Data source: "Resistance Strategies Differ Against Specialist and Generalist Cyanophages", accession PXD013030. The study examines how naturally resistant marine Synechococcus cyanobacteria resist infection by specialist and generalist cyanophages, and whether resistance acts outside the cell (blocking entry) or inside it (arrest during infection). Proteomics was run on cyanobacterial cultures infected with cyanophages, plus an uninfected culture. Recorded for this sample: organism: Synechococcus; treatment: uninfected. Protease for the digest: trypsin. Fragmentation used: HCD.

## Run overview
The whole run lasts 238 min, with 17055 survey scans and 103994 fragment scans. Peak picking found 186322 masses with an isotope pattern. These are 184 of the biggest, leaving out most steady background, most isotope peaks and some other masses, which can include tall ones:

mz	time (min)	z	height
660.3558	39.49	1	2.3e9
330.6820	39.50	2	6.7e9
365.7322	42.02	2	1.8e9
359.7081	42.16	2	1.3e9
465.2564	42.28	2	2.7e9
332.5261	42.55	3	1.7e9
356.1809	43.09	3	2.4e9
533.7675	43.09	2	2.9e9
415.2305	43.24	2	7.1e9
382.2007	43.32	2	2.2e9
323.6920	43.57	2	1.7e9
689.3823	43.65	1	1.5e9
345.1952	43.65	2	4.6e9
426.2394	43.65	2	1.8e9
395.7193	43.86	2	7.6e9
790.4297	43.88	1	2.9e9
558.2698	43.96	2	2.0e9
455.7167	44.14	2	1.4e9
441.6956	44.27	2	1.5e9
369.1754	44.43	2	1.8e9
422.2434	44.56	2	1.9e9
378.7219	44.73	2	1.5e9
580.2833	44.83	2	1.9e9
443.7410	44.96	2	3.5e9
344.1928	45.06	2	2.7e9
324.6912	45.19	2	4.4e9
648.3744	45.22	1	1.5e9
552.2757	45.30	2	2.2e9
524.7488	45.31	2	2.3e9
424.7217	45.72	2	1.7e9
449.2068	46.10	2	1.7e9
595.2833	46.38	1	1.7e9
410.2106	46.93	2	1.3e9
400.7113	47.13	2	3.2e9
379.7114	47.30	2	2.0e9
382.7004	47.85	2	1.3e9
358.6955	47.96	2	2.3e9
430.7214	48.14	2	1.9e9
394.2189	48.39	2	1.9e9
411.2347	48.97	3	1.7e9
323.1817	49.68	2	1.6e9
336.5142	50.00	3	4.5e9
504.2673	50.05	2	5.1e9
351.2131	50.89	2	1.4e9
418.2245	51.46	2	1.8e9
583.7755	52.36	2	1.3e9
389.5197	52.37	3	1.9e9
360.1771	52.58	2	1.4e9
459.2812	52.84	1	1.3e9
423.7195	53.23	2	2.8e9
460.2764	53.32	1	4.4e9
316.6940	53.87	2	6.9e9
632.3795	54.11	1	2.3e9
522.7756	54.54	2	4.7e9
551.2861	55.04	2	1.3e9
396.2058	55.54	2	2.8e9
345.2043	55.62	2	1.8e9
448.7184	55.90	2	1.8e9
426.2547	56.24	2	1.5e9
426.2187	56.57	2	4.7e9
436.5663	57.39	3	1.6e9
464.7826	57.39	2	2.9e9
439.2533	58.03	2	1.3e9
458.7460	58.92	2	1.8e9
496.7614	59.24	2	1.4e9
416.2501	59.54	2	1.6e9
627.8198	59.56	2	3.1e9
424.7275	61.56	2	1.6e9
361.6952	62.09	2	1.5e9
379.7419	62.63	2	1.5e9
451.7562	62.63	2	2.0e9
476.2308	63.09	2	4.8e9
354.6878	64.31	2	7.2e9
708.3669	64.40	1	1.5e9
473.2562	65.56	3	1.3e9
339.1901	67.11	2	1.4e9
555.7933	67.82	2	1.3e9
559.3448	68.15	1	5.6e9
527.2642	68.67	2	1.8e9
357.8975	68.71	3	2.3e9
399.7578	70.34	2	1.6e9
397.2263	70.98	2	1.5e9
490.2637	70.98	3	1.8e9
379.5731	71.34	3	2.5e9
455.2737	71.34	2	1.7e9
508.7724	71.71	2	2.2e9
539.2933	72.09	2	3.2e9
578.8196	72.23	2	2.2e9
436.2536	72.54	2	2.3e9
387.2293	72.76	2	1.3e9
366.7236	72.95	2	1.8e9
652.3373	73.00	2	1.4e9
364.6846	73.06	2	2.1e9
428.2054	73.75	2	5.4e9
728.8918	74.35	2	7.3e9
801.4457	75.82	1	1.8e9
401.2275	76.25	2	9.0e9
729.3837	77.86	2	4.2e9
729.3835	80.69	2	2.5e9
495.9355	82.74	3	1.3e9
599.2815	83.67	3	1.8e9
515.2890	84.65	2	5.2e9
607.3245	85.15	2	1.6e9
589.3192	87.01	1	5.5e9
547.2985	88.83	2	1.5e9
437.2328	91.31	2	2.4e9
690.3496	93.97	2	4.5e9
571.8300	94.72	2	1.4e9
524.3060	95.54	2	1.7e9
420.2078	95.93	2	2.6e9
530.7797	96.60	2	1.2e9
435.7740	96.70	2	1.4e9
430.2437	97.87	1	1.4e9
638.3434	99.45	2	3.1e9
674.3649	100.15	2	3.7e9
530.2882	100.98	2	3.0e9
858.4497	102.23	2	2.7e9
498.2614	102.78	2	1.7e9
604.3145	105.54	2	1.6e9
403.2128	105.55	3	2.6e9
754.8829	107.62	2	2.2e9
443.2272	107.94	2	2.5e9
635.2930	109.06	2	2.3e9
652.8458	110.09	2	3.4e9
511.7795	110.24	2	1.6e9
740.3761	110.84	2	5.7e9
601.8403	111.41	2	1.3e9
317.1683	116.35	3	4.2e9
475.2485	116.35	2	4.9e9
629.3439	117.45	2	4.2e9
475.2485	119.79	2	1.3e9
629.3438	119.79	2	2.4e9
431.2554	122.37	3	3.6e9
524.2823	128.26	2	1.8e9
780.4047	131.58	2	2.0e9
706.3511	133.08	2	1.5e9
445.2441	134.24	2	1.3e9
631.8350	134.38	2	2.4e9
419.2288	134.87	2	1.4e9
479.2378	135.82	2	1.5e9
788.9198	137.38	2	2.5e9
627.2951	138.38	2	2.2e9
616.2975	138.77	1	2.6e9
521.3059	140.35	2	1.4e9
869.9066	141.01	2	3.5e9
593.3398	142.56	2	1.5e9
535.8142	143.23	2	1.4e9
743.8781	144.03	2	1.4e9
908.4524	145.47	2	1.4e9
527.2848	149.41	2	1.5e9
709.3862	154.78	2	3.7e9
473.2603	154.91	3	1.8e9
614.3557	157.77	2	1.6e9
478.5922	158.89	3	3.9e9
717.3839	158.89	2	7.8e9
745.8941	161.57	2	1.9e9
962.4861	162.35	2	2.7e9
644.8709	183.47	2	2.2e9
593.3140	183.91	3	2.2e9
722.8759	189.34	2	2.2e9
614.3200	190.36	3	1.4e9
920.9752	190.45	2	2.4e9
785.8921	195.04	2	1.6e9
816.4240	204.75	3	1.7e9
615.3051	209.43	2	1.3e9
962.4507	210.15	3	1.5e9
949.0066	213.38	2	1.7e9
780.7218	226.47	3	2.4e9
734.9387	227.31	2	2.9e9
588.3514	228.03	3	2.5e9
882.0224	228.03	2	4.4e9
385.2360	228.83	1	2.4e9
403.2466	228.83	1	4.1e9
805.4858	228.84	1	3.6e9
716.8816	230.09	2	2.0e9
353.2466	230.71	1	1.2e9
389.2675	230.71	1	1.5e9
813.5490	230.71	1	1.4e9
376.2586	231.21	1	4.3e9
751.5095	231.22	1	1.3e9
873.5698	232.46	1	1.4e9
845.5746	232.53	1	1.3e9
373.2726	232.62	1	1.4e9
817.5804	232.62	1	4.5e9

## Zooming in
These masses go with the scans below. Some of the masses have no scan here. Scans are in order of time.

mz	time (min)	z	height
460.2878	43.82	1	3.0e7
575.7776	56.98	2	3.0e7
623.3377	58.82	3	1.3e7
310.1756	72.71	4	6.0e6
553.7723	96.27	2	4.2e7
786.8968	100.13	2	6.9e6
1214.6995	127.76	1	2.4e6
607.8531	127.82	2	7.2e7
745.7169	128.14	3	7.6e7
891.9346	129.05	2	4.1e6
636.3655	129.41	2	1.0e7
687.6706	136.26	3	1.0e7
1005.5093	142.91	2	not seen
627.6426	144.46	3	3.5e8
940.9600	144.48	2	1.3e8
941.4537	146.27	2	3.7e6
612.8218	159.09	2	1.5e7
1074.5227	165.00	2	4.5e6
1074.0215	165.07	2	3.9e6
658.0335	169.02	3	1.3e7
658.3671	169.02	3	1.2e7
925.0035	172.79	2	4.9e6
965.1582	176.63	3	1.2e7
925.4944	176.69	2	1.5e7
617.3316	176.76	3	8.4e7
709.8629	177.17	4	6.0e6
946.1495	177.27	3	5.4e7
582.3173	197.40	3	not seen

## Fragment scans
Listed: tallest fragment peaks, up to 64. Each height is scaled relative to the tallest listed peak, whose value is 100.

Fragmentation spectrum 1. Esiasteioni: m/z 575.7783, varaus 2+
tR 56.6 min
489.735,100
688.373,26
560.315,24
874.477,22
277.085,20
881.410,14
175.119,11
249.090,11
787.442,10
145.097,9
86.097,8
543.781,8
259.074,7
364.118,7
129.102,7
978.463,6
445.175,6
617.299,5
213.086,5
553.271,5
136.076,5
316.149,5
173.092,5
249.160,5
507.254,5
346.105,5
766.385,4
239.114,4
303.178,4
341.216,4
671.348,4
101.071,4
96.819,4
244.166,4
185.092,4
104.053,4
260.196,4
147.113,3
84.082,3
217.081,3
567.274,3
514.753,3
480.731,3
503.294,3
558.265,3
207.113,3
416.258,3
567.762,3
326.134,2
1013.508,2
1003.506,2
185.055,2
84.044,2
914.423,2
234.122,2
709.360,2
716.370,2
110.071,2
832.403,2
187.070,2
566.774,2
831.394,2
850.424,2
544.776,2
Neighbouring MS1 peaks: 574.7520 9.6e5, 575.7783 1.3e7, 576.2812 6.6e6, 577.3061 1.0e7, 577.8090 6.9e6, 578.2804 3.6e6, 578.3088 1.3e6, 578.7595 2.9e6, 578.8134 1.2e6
Annotated peaks:
E-18 immonium: 84.044
L/I immonium: 86.097
Q immonium: 101.071
M immonium: 104.053
y1: 175.119
b2-64: 213.086
a2: 249.090
b2-18: 259.074
b2: 277.085
y2: 303.178
internal ESV: 316.149
b3-18: 346.105
b3: 364.118
y3: 416.258
b4-18: 445.175
y4: 503.294
prec-64^2+: 543.781
y5: 560.315
prec-18^2+: 566.774
prec-18^2+ M+1: 567.274
y6-17: 671.348
y6: 688.373
y7: 787.442
y8: 874.477
Peptide call: M[Oxidation]ESVQGSIQR (0.99)

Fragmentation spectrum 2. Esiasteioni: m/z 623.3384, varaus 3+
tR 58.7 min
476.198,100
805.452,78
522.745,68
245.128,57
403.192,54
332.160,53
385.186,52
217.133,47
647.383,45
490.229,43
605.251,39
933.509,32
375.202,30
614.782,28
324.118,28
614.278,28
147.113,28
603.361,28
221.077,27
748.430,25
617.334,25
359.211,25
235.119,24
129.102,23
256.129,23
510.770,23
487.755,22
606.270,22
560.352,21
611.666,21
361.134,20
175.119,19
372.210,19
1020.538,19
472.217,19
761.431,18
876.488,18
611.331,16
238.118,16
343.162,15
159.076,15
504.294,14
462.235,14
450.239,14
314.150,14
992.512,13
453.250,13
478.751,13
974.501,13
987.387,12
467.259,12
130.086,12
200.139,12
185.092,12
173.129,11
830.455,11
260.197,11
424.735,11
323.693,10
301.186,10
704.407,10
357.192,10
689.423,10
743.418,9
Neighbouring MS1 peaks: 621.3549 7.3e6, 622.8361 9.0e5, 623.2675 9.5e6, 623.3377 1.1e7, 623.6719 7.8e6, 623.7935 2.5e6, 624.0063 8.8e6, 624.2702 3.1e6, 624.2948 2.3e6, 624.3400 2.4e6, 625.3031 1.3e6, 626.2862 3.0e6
Annotated peaks:
y1: 175.119
b4^2+: 217.133
b2: 235.119
b8-18^2+: 372.210
b9^2+: 424.735
y9^2+: 467.259
b11-18^2+: 487.755
b5: 504.294
y10^2+: 510.770
y4: 560.352
b6: 603.361
prec-18^3+: 617.334
y5: 647.383
b7: 704.407
b8-18: 743.418
y6: 748.430
b8: 761.431
y7: 805.452
b9-18: 830.455
y8: 876.488
y9: 933.509
b11-18: 974.501
b11: 992.512
y10: 1020.538
Peptide call: HPVVAVTGSSGAGTSTVK[Carbamidomethyl]R (0.70); else anything else (0.30)

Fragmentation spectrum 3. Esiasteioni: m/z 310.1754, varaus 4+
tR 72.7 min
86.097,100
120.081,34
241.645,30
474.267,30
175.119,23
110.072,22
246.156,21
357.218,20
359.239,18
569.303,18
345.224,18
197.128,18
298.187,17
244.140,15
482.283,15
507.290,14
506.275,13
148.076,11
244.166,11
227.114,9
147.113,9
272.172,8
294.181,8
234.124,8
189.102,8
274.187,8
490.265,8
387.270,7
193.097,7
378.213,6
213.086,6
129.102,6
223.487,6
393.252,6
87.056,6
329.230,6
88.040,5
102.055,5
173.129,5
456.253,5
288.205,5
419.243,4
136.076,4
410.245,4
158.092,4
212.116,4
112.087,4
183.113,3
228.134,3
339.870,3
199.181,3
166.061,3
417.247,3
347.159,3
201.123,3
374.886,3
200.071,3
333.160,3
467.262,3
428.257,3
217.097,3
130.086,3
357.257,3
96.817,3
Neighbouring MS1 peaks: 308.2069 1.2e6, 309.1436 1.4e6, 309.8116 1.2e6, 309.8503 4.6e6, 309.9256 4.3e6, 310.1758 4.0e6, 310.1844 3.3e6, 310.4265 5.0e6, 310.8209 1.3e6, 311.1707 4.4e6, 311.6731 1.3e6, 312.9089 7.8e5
Annotated peaks:
L/I immonium: 86.097
a1: 87.056
E immonium: 102.055
H immonium: 110.072
R-17 immonium: 112.087
y1-17: 158.092
y1: 175.119
y4^2+: 241.645
y2: 288.205
y5^2+: 298.187
y3: 345.224
y9^3+: 374.886
y7-18^2+: 410.245
y4: 482.283
Peptide call: NREELIHGLR via the M+1 peak (0.98)

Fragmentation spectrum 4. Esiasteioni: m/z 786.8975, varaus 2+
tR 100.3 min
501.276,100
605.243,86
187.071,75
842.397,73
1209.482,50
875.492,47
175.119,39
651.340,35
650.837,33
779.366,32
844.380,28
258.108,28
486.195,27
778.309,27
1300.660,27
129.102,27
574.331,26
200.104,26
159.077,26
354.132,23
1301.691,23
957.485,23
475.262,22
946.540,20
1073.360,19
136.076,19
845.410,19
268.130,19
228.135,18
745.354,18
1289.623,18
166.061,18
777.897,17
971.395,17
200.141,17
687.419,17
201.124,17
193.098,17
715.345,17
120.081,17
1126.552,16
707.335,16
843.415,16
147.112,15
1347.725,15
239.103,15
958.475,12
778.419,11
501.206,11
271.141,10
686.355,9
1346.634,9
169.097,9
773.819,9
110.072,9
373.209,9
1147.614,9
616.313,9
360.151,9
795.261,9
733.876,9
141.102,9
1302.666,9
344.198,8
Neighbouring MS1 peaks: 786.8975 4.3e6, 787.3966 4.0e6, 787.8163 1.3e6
Annotated peaks:
H immonium: 110.072
F immonium: 120.081
y1: 175.119
b3: 200.104
b4: 271.141
y12^2+: 650.837
y12^2+ M+1: 651.340
y13^2+: 686.355
y7: 707.335
y8: 844.380
y9: 957.485
y12: 1300.660
Peptide call: AGAAPFVLHASSSAER via the M+2 peak (0.60); else anything else (0.40)

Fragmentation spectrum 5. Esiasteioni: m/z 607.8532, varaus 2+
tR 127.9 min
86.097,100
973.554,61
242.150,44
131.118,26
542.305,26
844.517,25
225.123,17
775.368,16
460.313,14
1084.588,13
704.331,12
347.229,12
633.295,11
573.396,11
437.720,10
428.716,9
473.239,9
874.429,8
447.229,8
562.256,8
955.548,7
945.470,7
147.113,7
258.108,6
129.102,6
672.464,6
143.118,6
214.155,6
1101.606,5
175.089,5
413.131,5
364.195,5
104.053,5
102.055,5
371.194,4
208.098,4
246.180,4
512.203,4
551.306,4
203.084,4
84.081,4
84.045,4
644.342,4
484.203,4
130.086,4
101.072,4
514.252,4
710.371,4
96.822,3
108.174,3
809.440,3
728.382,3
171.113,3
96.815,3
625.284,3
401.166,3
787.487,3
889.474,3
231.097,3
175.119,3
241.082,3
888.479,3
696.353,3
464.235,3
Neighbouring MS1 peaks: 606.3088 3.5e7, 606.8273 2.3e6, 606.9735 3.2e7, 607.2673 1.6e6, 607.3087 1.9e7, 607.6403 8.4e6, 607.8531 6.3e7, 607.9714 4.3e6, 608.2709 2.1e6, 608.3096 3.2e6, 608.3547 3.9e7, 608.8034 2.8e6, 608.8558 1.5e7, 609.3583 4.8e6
Annotated peaks:
E-18 immonium: 84.045
K-17 immonium: 84.081
L/I immonium: 86.097
Q immonium: 101.072
E immonium: 102.055
y1-18: 129.102
y1-17: 130.086
y1: 147.113
a2: 214.155
b2-17: 225.123
b2: 242.150
y2: 246.180
internal QE: 258.108
y3: 347.229
b3: 371.194
internal EGDV: 401.166
y4: 460.313
y10-18^2+: 542.305
y10^2+: 551.306
y5: 573.396
b6-17: 625.284
y6: 672.464
y7: 787.487
y8: 844.517
y9-18: 955.548
y9: 973.554
y10-17: 1084.588
y10: 1101.606
Peptide call: IQEGDVILTVK (0.99)

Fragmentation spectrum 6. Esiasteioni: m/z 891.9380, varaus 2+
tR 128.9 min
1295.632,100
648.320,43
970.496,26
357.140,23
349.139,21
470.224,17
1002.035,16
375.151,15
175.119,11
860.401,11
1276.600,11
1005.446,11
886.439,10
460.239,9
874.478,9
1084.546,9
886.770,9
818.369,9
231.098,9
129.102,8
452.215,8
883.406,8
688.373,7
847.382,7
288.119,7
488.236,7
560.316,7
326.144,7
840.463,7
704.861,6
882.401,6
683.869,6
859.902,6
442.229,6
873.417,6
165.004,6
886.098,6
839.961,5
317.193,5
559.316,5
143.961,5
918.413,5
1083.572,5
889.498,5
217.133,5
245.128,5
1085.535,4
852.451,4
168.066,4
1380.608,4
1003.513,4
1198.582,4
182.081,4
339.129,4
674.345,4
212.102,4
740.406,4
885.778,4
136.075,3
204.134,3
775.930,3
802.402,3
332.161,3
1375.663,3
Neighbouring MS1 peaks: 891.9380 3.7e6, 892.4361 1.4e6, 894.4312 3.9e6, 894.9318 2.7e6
Annotated peaks:
y1: 175.119
internal PN: 212.102
b2: 231.098
b3: 288.119
y3: 317.193
internal PNN: 326.144
b4-18: 357.140
b4: 375.151
a5: 460.239
b5-18: 470.224
b5: 488.236
y5: 559.316
y12^2+: 648.320
y6: 674.345
y13^2+: 704.861
y7: 802.402
y9: 970.496
y10: 1084.546
y11: 1198.582
y12: 1295.632
Peptide call: TEGSIPNNPAQDLEAAR (0.99)

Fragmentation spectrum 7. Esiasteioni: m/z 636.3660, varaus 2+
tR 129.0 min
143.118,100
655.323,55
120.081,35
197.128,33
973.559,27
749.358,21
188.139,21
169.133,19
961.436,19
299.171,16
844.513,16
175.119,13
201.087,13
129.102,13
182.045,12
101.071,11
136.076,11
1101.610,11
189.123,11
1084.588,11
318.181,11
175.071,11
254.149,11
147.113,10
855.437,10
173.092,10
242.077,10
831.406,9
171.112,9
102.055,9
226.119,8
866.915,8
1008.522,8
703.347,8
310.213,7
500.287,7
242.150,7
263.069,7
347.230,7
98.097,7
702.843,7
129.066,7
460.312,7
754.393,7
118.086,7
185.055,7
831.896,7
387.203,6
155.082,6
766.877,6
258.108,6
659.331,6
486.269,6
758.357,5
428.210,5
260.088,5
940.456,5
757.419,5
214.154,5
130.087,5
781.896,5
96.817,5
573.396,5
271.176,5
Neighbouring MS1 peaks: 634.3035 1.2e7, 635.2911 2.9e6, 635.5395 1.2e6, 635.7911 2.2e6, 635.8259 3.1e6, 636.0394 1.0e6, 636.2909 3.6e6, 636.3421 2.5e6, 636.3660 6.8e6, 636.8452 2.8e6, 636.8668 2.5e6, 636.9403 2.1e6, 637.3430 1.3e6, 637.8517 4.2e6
Against scan 5, the neutral mass is about 57.03 Da heavier. Shared peaks include scan 5's y1, y3, y4, y5, y8, y9 and y10. Moved by the same mass: that scan's b2 to 299.171, b3 to 428.210.
Annotated peaks:
Q immonium: 101.071
E immonium: 102.055
y1-18: 129.102
y1-17: 130.087
a1: 143.118
y1: 147.113
b1: 171.112
a2: 271.176
b2: 299.171
y3: 347.230
b3: 428.210
y4: 460.312
y5: 573.396
y8: 844.513
y9: 973.559
y10-17: 1084.588
y10: 1101.610
Peptide call: [Carbamidomethyl]-IQEGDVILTVK (0.90)

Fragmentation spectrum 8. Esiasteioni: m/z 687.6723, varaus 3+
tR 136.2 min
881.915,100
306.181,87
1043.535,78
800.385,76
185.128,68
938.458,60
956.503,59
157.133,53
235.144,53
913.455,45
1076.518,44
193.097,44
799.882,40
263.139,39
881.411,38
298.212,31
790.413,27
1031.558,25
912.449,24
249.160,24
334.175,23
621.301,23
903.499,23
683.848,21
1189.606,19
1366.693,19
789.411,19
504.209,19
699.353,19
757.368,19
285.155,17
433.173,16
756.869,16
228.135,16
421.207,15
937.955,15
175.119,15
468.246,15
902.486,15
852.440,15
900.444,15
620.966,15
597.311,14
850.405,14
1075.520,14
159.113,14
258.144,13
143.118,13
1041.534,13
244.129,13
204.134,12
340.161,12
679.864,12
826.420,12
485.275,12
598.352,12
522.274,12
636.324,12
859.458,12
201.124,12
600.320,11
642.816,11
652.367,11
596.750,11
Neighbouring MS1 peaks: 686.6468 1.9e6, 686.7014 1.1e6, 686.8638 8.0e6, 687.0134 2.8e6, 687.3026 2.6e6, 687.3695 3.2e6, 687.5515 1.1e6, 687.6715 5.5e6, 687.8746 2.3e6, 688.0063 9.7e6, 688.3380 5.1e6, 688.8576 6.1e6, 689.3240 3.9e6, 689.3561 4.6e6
Annotated peaks:
y3^2+: 159.113
y2: 204.134
a2: 235.144
b2: 263.139
y13^2+: 683.848
y14^2+: 757.368
y16^2+: 850.405
y10: 1041.534
y13: 1366.693
Peptide call: VYVADM[Oxidation]PDLSDGQLSHIGK (0.90)

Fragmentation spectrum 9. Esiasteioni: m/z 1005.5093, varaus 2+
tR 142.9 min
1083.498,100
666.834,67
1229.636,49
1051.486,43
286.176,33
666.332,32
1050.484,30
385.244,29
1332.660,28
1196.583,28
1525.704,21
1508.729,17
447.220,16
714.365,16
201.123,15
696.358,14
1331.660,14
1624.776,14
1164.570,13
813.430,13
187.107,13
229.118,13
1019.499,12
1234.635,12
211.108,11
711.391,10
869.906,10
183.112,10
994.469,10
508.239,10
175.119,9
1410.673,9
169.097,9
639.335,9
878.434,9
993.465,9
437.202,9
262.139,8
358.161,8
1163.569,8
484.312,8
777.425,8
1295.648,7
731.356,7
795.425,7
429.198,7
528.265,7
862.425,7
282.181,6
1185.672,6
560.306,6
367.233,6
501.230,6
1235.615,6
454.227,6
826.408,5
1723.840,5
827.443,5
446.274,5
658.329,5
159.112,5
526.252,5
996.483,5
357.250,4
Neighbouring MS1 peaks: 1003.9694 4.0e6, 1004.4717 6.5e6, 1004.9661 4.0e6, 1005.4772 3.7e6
Annotated peaks:
a2: 159.112
b2-18: 169.097
y1: 175.119
b2: 187.107
b3: 286.176
a4: 357.250
b4-18: 367.233
b4: 385.244
internal VVDD: 429.198
y4: 446.274
b5: 484.312
b7-18: 696.358
y6: 711.391
b7: 714.365
b8-18: 795.425
b8: 813.430
y7: 826.408
y15^2+: 862.425
y9: 1083.498
y10: 1196.583
y11: 1295.648
y12: 1410.673
y13: 1525.704
y14: 1624.776
y15: 1723.840
Peptide call: SVVVVDDVLPC[Carbamidomethyl]DQHSALR via the M+1 peak (0.99)

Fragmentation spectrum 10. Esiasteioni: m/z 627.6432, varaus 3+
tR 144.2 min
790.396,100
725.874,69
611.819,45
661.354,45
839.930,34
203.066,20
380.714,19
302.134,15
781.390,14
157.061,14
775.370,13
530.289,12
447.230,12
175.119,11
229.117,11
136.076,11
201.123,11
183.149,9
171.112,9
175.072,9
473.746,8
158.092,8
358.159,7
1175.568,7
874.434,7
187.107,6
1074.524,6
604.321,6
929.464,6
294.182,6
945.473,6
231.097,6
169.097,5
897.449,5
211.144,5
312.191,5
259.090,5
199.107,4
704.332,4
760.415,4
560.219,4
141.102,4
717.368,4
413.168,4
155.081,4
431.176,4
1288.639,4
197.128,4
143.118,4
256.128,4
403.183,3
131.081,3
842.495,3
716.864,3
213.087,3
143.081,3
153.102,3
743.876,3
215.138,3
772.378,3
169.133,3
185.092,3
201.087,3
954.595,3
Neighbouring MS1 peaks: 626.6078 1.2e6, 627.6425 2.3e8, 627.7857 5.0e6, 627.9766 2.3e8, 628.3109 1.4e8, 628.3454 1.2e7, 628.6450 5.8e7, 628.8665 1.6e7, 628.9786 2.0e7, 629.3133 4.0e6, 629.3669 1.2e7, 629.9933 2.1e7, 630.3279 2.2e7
Annotated peaks:
Y immonium: 136.076
internal PA-28: 141.102
y1-17: 158.092
internal PA: 169.097
a2: 175.072
y1: 175.119
internal VE-28: 201.123
b2: 203.066
internal VE: 229.117
internal EE-28: 231.097
internal EE: 259.090
b3: 302.134
internal VEE: 358.159
y6^2+: 380.714
a4: 403.183
b4-18: 413.168
b4: 431.176
y8^2+: 473.746
y9^2+: 530.289
b5: 560.219
y5: 604.321
y10^2+: 611.819
y11^2+: 661.354
y12-18^2+: 716.864
y12-17^2+: 717.368
y12^2+: 725.874
y6: 760.415
y13-18^2+: 781.390
y13^2+: 790.396
y14^2+: 839.930
y15^2+: 897.449
y8-17: 929.464
Peptide call: SDVEEVYLADRPANFR (0.99)

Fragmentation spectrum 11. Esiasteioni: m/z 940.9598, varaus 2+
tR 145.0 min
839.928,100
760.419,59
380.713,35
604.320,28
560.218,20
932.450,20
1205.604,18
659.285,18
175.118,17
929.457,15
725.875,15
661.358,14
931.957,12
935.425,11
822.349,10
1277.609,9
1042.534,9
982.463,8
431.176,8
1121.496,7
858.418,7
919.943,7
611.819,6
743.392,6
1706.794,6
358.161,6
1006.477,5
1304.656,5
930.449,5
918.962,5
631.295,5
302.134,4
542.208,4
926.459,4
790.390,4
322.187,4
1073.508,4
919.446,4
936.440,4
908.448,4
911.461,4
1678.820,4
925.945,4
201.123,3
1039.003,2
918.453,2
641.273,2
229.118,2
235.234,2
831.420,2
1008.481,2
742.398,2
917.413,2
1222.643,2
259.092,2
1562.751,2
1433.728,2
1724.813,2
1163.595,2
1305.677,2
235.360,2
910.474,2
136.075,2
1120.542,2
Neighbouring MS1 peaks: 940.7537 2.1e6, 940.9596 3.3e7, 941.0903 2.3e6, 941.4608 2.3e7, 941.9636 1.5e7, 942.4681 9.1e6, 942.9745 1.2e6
Same neutral mass as scan 10, at another charge. The peaks in common include that scan's y1, y5, y6, y10^2+, y11^2+, y12^2+, y13^2+ and y14^2+.
Annotated peaks:
Y immonium: 136.075
y1: 175.118
internal VE-28: 201.123
internal VE: 229.118
internal EE: 259.092
b3: 302.134
y2: 322.187
internal VEE: 358.161
b4: 431.176
b5-18: 542.208
b5: 560.218
y5: 604.320
y10^2+: 611.819
a6: 631.295
b6-18: 641.273
b6: 659.285
y11^2+: 661.358
y12^2+: 725.875
y6-17: 743.392
y6: 760.419
y13^2+: 790.390
b7: 822.349
y14-17^2+: 831.420
y14^2+: 839.928
y7-17: 858.418
y8-17: 929.457
prec-18^2+: 931.957
prec-17^2+: 932.450
b8: 935.425
b9: 1006.477
y9-17: 1042.534
b10: 1121.496
y10-17: 1205.604
b11: 1277.609
y13-17: 1562.751
b15: 1706.794
Peptide call: SDVEEVYLADRPANFR (0.99)

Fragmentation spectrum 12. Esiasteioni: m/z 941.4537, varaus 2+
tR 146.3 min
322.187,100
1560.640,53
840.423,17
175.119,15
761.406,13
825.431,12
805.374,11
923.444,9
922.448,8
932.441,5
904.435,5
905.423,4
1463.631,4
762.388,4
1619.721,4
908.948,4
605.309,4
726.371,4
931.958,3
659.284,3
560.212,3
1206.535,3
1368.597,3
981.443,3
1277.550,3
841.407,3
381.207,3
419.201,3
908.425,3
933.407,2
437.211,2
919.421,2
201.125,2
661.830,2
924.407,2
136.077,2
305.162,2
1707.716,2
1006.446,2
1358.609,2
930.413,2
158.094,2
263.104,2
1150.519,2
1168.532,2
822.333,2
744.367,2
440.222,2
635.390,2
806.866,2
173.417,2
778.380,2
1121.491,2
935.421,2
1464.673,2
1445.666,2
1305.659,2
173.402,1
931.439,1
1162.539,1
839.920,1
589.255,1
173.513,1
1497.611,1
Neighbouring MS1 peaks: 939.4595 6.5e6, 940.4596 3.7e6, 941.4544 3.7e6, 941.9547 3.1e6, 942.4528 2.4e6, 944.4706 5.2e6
Compared with scan 10, this peptide measures about 0.99 Da heavier. The peaks in common include that scan's b5 and y1. Moved by the same mass, divided by the ion's charge: that scan's y5 to 605.309, y6 to 761.406, y12^2+ to 726.371, y14^2+ to 840.423.
Annotated peaks:
Y immonium: 136.077
y1-17: 158.094
y1: 175.119
internal N[Deamidated]F: 263.104
y2-17: 305.162
y2: 322.187
y3-18: 419.201
y3: 437.211
internal ADRP: 440.222
b5: 560.212
y5: 605.309
b6: 659.284
y12^2+: 726.371
y6-17: 744.367
y6: 761.406
y14^2+: 840.423
prec-18^2+: 932.441
b8: 935.421
b10: 1121.491
y11-17: 1305.659
b13: 1445.666
Peptide call: SDVEEVYLADRPAN[Deamidated]FR (0.99)

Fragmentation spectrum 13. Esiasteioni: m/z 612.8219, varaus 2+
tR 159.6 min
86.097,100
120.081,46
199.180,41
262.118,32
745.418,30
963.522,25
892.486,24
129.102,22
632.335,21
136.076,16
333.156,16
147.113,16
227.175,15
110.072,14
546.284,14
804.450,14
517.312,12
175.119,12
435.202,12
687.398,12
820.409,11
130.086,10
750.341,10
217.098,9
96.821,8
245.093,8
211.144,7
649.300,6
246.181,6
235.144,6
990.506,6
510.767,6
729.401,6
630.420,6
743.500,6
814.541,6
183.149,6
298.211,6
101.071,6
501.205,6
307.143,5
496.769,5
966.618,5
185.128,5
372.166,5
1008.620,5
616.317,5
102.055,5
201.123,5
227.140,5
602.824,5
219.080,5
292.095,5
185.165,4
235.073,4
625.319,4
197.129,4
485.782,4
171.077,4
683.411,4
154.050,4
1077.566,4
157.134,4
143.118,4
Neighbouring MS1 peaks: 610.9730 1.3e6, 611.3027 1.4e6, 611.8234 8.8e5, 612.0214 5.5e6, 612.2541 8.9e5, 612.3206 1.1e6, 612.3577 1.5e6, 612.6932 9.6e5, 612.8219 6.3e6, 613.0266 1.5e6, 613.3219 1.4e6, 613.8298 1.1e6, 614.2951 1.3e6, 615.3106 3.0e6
Annotated peaks:
L/I immonium: 86.097
Q immonium: 101.071
F immonium: 120.081
y1: 175.119
b2-17: 245.093
b2: 262.118
b3: 333.156
y4: 517.312
y5: 632.335
y6: 745.418
y7: 892.486
y8: 963.522
y9: 1077.566
Peptide call: FNAFIDQITR (0.99)

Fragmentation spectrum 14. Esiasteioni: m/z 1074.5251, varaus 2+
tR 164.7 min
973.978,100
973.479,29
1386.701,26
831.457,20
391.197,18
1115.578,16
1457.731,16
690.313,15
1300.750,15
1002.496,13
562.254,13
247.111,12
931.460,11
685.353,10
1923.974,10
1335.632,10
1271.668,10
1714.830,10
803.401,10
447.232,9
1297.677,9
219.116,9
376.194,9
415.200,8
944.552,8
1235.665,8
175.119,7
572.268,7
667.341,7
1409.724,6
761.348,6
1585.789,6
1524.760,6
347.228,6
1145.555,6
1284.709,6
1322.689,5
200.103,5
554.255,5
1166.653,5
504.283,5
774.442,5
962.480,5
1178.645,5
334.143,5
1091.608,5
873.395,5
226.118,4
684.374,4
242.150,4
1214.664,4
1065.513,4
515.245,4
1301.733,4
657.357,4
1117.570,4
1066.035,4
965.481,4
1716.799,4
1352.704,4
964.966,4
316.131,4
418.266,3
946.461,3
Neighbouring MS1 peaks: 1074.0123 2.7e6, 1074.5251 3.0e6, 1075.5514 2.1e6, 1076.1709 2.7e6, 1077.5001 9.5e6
Annotated peaks:
y1: 175.119
a2: 219.116
b2: 247.111
b3-18: 316.131
b3: 334.143
y4: 376.194
b4-18: 415.200
y5: 447.232
b5: 562.254
b6: 690.313
b7: 761.348
y8: 803.401
y9: 931.460
y10: 1002.496
prec-17^2+: 1065.513
y11: 1115.578
b11: 1145.555
y13: 1271.668
y14: 1386.701
b14: 1457.731
b15: 1585.789
y17: 1714.830
Peptide call: M[Oxidation]VSVEQAN[Deamidated]GVLAQIQDAGSGR via the M+1 peak (0.90)

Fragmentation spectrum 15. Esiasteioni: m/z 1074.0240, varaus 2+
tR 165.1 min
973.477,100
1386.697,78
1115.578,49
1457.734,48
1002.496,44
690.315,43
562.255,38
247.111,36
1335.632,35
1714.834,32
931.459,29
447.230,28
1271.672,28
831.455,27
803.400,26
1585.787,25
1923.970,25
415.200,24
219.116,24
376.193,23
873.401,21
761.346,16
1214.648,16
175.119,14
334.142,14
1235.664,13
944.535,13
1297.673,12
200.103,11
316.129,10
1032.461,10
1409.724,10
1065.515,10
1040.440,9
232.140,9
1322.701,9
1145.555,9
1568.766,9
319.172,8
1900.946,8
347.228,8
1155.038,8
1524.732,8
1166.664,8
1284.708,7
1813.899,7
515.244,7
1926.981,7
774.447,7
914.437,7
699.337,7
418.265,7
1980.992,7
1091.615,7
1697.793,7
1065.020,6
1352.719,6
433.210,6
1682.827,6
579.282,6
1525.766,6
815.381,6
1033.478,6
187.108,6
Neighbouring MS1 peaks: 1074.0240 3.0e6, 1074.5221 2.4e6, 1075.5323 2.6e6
Annotated peaks:
y1: 175.119
internal VS: 187.108
internal QA: 200.103
a2: 219.116
y2: 232.140
b2: 247.111
b3-18: 316.129
y3: 319.172
b3: 334.142
y4: 376.193
b4-18: 415.200
b4: 433.210
y5: 447.230
b5: 562.255
b6: 690.315
b7: 761.346
y8: 803.400
y9-17: 914.437
y9: 931.459
y10: 1002.496
b10: 1032.461
prec-18^2+: 1065.020
prec-17^2+: 1065.515
y11: 1115.578
b11: 1145.555
y12: 1214.648
y13: 1271.672
y14: 1386.697
b14: 1457.734
b15-17: 1568.766
b15: 1585.787
y17-17: 1697.793
y17: 1714.834
y18: 1813.899
y19: 1900.946
Peptide call: M[Oxidation]VSVEQAN[Deamidated]GVLAQIQDAGSGR (0.99)

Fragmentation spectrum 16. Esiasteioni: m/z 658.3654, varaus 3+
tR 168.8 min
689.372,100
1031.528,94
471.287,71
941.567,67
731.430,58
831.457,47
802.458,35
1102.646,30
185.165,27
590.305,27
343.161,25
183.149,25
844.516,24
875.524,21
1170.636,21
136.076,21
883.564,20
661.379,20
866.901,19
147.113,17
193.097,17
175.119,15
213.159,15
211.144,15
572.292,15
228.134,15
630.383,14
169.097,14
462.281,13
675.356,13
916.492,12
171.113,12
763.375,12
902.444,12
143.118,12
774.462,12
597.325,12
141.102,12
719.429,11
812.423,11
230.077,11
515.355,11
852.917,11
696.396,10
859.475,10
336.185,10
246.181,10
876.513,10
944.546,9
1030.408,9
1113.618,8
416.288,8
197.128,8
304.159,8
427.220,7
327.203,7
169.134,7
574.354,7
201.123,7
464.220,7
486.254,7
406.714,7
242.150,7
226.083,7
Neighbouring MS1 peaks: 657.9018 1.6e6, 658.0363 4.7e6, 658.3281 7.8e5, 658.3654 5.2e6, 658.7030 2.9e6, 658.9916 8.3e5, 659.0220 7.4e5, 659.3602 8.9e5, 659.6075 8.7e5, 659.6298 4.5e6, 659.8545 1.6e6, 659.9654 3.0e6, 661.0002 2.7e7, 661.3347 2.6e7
Annotated peaks:
internal LG-28: 143.118
y1: 147.113
internal LG: 171.113
internal PL-28: 183.149
internal VL-28: 185.165
internal TV: 201.123
internal PL: 211.144
internal VL: 213.159
internal LGG: 228.134
internal GGD: 230.077
y2: 246.181
internal VLGG: 327.203
b6-18^2+: 336.185
internal LGGD: 343.161
y4: 416.288
internal DPLT: 427.220
y9-18^2+: 462.281
y9^2+: 471.287
y5: 515.355
b5-18: 572.292
b5: 590.305
internal PLTDVA: 597.325
y6: 630.383
a6: 661.379
b6: 689.372
y7: 731.430
a7: 774.462
b7: 802.458
y8: 844.516
b8: 859.475
b9: 916.492
y9: 941.567
b10: 1031.528
y11: 1113.618
y12: 1170.636
Peptide call: RFQGTVLGGDPLTDVAVVK via the M+1 peak (0.99)

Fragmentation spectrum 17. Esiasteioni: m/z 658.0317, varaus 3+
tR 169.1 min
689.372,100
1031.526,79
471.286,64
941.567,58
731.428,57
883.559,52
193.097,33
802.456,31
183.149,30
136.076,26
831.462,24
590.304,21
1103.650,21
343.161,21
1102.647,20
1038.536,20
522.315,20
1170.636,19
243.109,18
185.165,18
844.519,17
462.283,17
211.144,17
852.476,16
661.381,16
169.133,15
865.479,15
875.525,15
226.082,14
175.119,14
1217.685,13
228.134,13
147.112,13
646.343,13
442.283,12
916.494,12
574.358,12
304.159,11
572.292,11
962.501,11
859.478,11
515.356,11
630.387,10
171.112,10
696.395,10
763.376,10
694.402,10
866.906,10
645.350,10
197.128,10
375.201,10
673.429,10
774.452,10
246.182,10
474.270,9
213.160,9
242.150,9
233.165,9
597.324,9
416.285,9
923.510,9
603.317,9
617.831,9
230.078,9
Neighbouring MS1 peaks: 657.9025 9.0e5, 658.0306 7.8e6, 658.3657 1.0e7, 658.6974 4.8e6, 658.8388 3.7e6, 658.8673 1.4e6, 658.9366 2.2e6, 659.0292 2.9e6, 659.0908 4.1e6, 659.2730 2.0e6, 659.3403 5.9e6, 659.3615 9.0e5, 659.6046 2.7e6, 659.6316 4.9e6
Annotated peaks:
y1: 147.112
internal LG: 171.112
internal PL-28: 183.149
internal VL-28: 185.165
internal PL: 211.144
internal VL: 213.160
internal LGG: 228.134
internal GGD: 230.078
y2: 246.182
internal LGGD: 343.161
y4: 416.285
y9-18^2+: 462.283
y9^2+: 471.286
y5: 515.356
b5-18: 572.292
b5: 590.304
internal PLTDVA: 597.324
y6: 630.387
a6: 661.381
b6: 689.372
y7: 731.428
b7: 802.456
y8: 844.519
b8: 859.478
b9: 916.494
y9: 941.567
b10: 1031.526
y12: 1170.636
Peptide call: RFQGTVLGGDPLTDVAVVK (0.99)

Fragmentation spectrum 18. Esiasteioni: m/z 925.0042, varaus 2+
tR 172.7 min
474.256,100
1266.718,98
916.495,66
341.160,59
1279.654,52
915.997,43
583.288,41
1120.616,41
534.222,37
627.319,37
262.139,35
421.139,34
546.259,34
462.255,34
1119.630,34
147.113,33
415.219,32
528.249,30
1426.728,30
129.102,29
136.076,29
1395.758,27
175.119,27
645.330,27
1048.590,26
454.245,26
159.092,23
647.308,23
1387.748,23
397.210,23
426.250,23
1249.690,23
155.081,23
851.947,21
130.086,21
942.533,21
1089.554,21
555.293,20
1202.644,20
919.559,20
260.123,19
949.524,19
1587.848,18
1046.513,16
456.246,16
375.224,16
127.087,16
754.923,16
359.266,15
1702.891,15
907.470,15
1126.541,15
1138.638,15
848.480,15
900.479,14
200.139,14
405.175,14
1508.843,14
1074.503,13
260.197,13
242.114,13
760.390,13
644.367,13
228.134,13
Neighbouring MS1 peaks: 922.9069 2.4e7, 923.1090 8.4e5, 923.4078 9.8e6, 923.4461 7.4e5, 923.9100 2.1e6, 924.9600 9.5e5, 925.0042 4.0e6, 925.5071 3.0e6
Annotated peaks:
a2: 127.087
y1-18: 129.102
y1-17: 130.086
y1: 147.113
b2: 155.081
W immonium: 159.092
y2: 262.139
b3: 341.160
y3: 375.224
a4: 426.250
b4: 454.245
y4: 462.255
a5: 555.293
b5: 583.288
y14^2+: 754.923
b16^2+: 851.947
y9: 900.479
prec-18^2+: 915.997
prec-17^2+: 916.495
b8: 949.524
y12-17: 1249.690
y12: 1266.718
b13: 1387.748
y13: 1395.758
y14: 1508.843
b16: 1702.891
Peptide call: GPWLEPLRGPNGLSLDK (0.99)
Apparently also in the isolation window: TGTYFC[Carbamidomethyl]AESSVTSVVLK (2+), giving b3 260.123, y2 260.197, y3 359.266, y10 1048.590, y11 1119.630, y12 1279.654, y13 1426.728

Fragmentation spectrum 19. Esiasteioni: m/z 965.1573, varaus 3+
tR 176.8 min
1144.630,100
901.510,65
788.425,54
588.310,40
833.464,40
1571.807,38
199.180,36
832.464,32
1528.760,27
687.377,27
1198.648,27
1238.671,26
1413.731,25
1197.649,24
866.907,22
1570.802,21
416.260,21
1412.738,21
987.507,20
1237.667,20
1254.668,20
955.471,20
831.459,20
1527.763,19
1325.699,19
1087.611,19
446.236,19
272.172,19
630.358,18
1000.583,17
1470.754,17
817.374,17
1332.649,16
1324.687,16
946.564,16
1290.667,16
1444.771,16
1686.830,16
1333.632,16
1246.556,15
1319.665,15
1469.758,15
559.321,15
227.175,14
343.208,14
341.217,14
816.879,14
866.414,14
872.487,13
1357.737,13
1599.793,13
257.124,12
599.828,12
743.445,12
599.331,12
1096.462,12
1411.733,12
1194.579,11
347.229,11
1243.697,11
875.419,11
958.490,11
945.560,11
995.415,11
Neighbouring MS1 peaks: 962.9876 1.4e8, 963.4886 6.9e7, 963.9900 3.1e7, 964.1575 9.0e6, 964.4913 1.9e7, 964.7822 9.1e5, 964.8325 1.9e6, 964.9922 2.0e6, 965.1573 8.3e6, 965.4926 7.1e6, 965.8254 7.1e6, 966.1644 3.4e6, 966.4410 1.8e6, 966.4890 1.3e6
Annotated peaks:
b2: 257.124
y4: 416.260
y6: 588.310
y7: 687.377
y8: 788.425
b14-18^2+: 816.879
b14-17^2+: 817.374
b15-18^2+: 866.414
b15-17^2+: 866.907
b15^2+: 875.419
y9: 901.510
y10: 1000.583
y11: 1087.611
y12: 1144.630
y13: 1243.697
b10-17: 1246.556
y14: 1357.737
y15: 1444.771
Peptide call: QQIEDYDK[Carbamidomethyl]SVSVSNVGSVLTVGDGIAR (0.15); else QQIEDYD[Carbamidomethyl]KSVSVSNVGSVLTVGDGIAR (0.05); else QQIED[Carbamidomethyl]YDKSVSVSNVGSVLTVGDGIAR (0.05); else QQIE[Carbamidomethyl]DYDKSVSVSNVGSVLTVGDGIAR (0.05); else anything else (0.70)
The site of the modification is ambiguous.

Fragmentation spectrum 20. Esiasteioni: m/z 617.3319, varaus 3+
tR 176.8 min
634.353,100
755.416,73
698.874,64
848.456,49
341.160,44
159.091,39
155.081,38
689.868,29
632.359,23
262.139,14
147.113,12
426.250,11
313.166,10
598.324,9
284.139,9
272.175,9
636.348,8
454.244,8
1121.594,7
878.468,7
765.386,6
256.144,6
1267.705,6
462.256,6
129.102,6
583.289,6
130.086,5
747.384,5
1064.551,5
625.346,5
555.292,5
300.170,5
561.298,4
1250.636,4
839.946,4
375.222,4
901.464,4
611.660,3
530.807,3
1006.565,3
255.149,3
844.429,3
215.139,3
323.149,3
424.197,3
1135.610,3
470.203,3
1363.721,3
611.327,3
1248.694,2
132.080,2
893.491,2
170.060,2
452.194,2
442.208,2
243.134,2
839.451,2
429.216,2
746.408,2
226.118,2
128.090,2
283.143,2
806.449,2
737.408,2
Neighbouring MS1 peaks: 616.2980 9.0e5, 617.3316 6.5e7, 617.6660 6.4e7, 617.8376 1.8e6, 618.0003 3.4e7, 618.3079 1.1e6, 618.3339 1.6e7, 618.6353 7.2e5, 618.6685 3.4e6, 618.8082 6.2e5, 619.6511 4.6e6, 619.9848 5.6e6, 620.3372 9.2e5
Compared with scan 18, this peptide measures about 0.98 Da heavier. Recurring here: that scan's b2, b3, b4, b5, y1, y2, y3 and y4. Moved by the same mass, divided by the ion's charge: that scan's y9 to 901.464, y12 to 1267.705, y14^2+ to 755.416.
Annotated peaks:
y1-18: 129.102
y1-17: 130.086
y1: 147.113
b2: 155.081
W immonium: 159.091
internal LE-28: 215.139
internal LE: 243.134
internal PW-28: 256.144
y2: 262.139
internal WL-28: 272.175
internal PW: 284.139
internal WL: 300.170
a3: 313.166
b3-18: 323.149
b3: 341.160
y3: 375.222
a4: 426.250
internal WLE: 429.216
b4: 454.244
y4: 462.256
a5: 555.292
b5: 583.289
y16^3+: 598.324
prec-18^3+: 611.327
prec-17^3+: 611.660
y12-18^2+: 625.346
y6: 632.359
y12^2+: 634.353
internal PLRGPN[Deamidated]: 636.348
y13-18^2+: 689.868
y13^2+: 698.874
y14-18^2+: 746.408
y7: 747.384
y14^2+: 755.416
y15-18^2+: 839.451
y15-17^2+: 839.946
y15^2+: 848.456
y9: 901.464
y12: 1267.705
Peptide call: GPWLEPLRGPN[Deamidated]GLSLDK (0.98)

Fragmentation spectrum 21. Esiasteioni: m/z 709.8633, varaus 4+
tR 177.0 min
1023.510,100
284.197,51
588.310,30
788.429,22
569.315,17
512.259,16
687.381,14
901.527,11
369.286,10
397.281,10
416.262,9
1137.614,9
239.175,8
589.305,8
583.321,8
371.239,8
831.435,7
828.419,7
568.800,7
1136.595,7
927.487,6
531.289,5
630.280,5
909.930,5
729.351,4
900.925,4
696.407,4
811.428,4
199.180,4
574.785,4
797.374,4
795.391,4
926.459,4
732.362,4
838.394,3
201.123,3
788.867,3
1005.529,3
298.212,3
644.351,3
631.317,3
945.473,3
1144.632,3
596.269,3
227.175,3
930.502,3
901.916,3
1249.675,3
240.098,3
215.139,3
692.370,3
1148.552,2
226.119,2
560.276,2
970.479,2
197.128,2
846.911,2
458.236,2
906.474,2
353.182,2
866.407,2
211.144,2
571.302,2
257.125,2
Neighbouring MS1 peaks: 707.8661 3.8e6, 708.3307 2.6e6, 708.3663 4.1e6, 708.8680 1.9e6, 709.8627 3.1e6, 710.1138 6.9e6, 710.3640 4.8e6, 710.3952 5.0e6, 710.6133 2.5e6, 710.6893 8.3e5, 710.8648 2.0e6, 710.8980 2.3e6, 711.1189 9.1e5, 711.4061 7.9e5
Annotated peaks:
b2-17: 240.098
b2: 257.125
b3-17: 353.182
y4: 416.262
y5: 531.289
y6: 588.310
b5-18: 596.269
y7: 687.381
y8: 788.429
b14-17^2+: 788.867
b14^2+: 797.374
b15-17^2+: 838.394
b15^2+: 846.911
b16-18^2+: 866.407
b17-18^2+: 909.930
y12: 1144.632
Peptide call: QQIEDYDKSVSVSNVGSVLTVGDGIAR (0.90)
Apparently also in the isolation window: VALLPDDLPDPVR (2+), giving b3 284.197, y3 371.239, b4 397.281, y5 583.321, y6 696.407, y7 811.428, y8 926.459, y9 1023.510, y10 1136.595, y11 1249.675

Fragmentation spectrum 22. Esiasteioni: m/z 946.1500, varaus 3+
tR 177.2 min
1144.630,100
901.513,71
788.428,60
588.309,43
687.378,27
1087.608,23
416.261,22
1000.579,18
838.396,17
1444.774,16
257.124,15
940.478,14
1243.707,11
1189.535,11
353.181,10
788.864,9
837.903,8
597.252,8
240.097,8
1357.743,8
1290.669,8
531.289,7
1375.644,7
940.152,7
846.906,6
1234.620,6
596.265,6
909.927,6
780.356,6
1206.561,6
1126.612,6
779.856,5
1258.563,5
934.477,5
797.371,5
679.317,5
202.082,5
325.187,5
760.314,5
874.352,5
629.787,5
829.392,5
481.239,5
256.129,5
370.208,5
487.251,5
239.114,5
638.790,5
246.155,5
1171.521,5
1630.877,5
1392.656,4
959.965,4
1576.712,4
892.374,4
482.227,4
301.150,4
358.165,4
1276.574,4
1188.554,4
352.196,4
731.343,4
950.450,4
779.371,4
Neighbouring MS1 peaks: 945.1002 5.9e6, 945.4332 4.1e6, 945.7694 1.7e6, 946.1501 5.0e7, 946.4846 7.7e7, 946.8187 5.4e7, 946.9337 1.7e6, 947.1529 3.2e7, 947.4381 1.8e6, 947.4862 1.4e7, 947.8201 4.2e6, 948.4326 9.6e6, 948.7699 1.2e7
The same neutral mass as scan 21, in a different charge state and at about the same time. The peaks in common include that scan's b14^2+, b15^2+, y4, y5, y6, y7, y8 and y12.
Annotated peaks:
internal SN: 202.082
b2-18: 239.114
b2-17: 240.097
y2: 246.155
b2: 257.124
internal VSN: 301.150
b3-18: 352.196
b3-17: 353.181
b3: 370.208
y4: 416.261
b4-18: 481.239
b4-17: 482.227
y5: 531.289
y6: 588.309
b5-18: 596.265
b5-17: 597.252
b11-17^2+: 638.790
y7: 687.378
b13-18^2+: 731.343
b6-17: 760.314
y8: 788.428
b14-17^2+: 788.864
b14^2+: 797.371
b15-18^2+: 837.903
b15-17^2+: 838.396
b15^2+: 846.906
b7-18: 874.352
b7: 892.374
y9: 901.513
b17-18^2+: 909.927
prec-18^3+: 940.152
prec-17^3+: 940.478
y10: 1000.579
y11: 1087.608
y12-18: 1126.612
y12: 1144.630
b10-18: 1188.554
b10-17: 1189.535
b10: 1206.561
y13: 1243.707
b11-17: 1276.574
y25^2+: 1290.669
y14: 1357.743
b12-17: 1375.644
b12: 1392.656
y15: 1444.774
b14-17: 1576.712
y17: 1630.877
Peptide call: QQIEDYDKSVSVSNVGSVLTVGDGIAR (0.99)

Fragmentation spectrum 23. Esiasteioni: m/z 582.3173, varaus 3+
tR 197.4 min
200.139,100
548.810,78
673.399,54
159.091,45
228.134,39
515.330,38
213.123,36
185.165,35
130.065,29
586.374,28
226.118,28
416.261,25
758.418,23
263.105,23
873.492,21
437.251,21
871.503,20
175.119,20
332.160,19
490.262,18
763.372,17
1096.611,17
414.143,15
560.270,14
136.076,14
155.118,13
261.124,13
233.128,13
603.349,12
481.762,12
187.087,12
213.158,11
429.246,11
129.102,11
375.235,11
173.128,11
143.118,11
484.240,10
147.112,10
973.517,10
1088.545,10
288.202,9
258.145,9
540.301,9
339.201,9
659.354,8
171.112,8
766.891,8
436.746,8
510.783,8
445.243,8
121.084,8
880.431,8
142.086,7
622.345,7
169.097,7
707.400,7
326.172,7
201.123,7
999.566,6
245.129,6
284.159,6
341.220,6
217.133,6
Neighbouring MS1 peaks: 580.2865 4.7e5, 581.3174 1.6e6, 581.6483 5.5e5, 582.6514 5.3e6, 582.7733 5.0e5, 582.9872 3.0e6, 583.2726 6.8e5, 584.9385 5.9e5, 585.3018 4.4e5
Annotated peaks:
Y immonium: 136.076
W immonium: 159.091
y1: 175.119
a2: 185.165
b2: 213.158
internal SAV: 258.145
y2: 288.202
internal PYA: 332.160
internal VQL: 341.220
y3: 416.261
internal PYAL: 445.243
y4: 515.330
internal PYALD: 560.270
y5: 586.374
y6: 673.399
y14^2+: 766.891
y9: 973.517
y10: 1088.545
Peptide call: LVPYALDGGWSAVQLR (0.99)

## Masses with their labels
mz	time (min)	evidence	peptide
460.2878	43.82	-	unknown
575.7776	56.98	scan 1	M[Oxidation]ESVQGSIQR
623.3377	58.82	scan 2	HPVVAVTGSSGAGTSTVK[Carbamidomethyl]R (uncertain)
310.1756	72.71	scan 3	NREELIHGLR via the M+1 peak
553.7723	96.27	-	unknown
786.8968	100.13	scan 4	AGAAPFVLHASSSAER via the M+2 peak (uncertain)
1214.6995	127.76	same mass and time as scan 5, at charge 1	IQEGDVILTVK
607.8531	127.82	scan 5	IQEGDVILTVK
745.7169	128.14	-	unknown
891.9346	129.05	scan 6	TEGSIPNNPAQDLEAAR
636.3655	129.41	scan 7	[Carbamidomethyl]-IQEGDVILTVK
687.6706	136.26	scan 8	VYVADM[Oxidation]PDLSDGQLSHIGK
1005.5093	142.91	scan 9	SVVVVDDVLPC[Carbamidomethyl]DQHSALR via the M+1 peak
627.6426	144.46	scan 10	SDVEEVYLADRPANFR
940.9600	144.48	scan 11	SDVEEVYLADRPANFR
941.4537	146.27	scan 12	SDVEEVYLADRPAN[Deamidated]FR
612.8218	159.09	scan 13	FNAFIDQITR
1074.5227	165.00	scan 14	M[Oxidation]VSVEQAN[Deamidated]GVLAQIQDAGSGR via the M+1 peak
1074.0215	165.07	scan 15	M[Oxidation]VSVEQAN[Deamidated]GVLAQIQDAGSGR
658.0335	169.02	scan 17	RFQGTVLGGDPLTDVAVVK
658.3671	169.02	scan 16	RFQGTVLGGDPLTDVAVVK via the M+1 peak
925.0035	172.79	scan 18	GPWLEPLRGPNGLSLDK
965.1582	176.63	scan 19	QQIEDYDK[Carbamidomethyl]SVSVSNVGSVLTVGDGIAR (only a guess)
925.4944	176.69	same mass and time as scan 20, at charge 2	GPWLEPLRGPN[Deamidated]GLSLDK
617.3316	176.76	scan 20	GPWLEPLRGPN[Deamidated]GLSLDK
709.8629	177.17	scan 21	QQIEDYDKSVSVSNVGSVLTVGDGIAR
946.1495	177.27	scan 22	QQIEDYDKSVSVSNVGSVLTVGDGIAR
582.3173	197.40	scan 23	LVPYALDGGWSAVQLR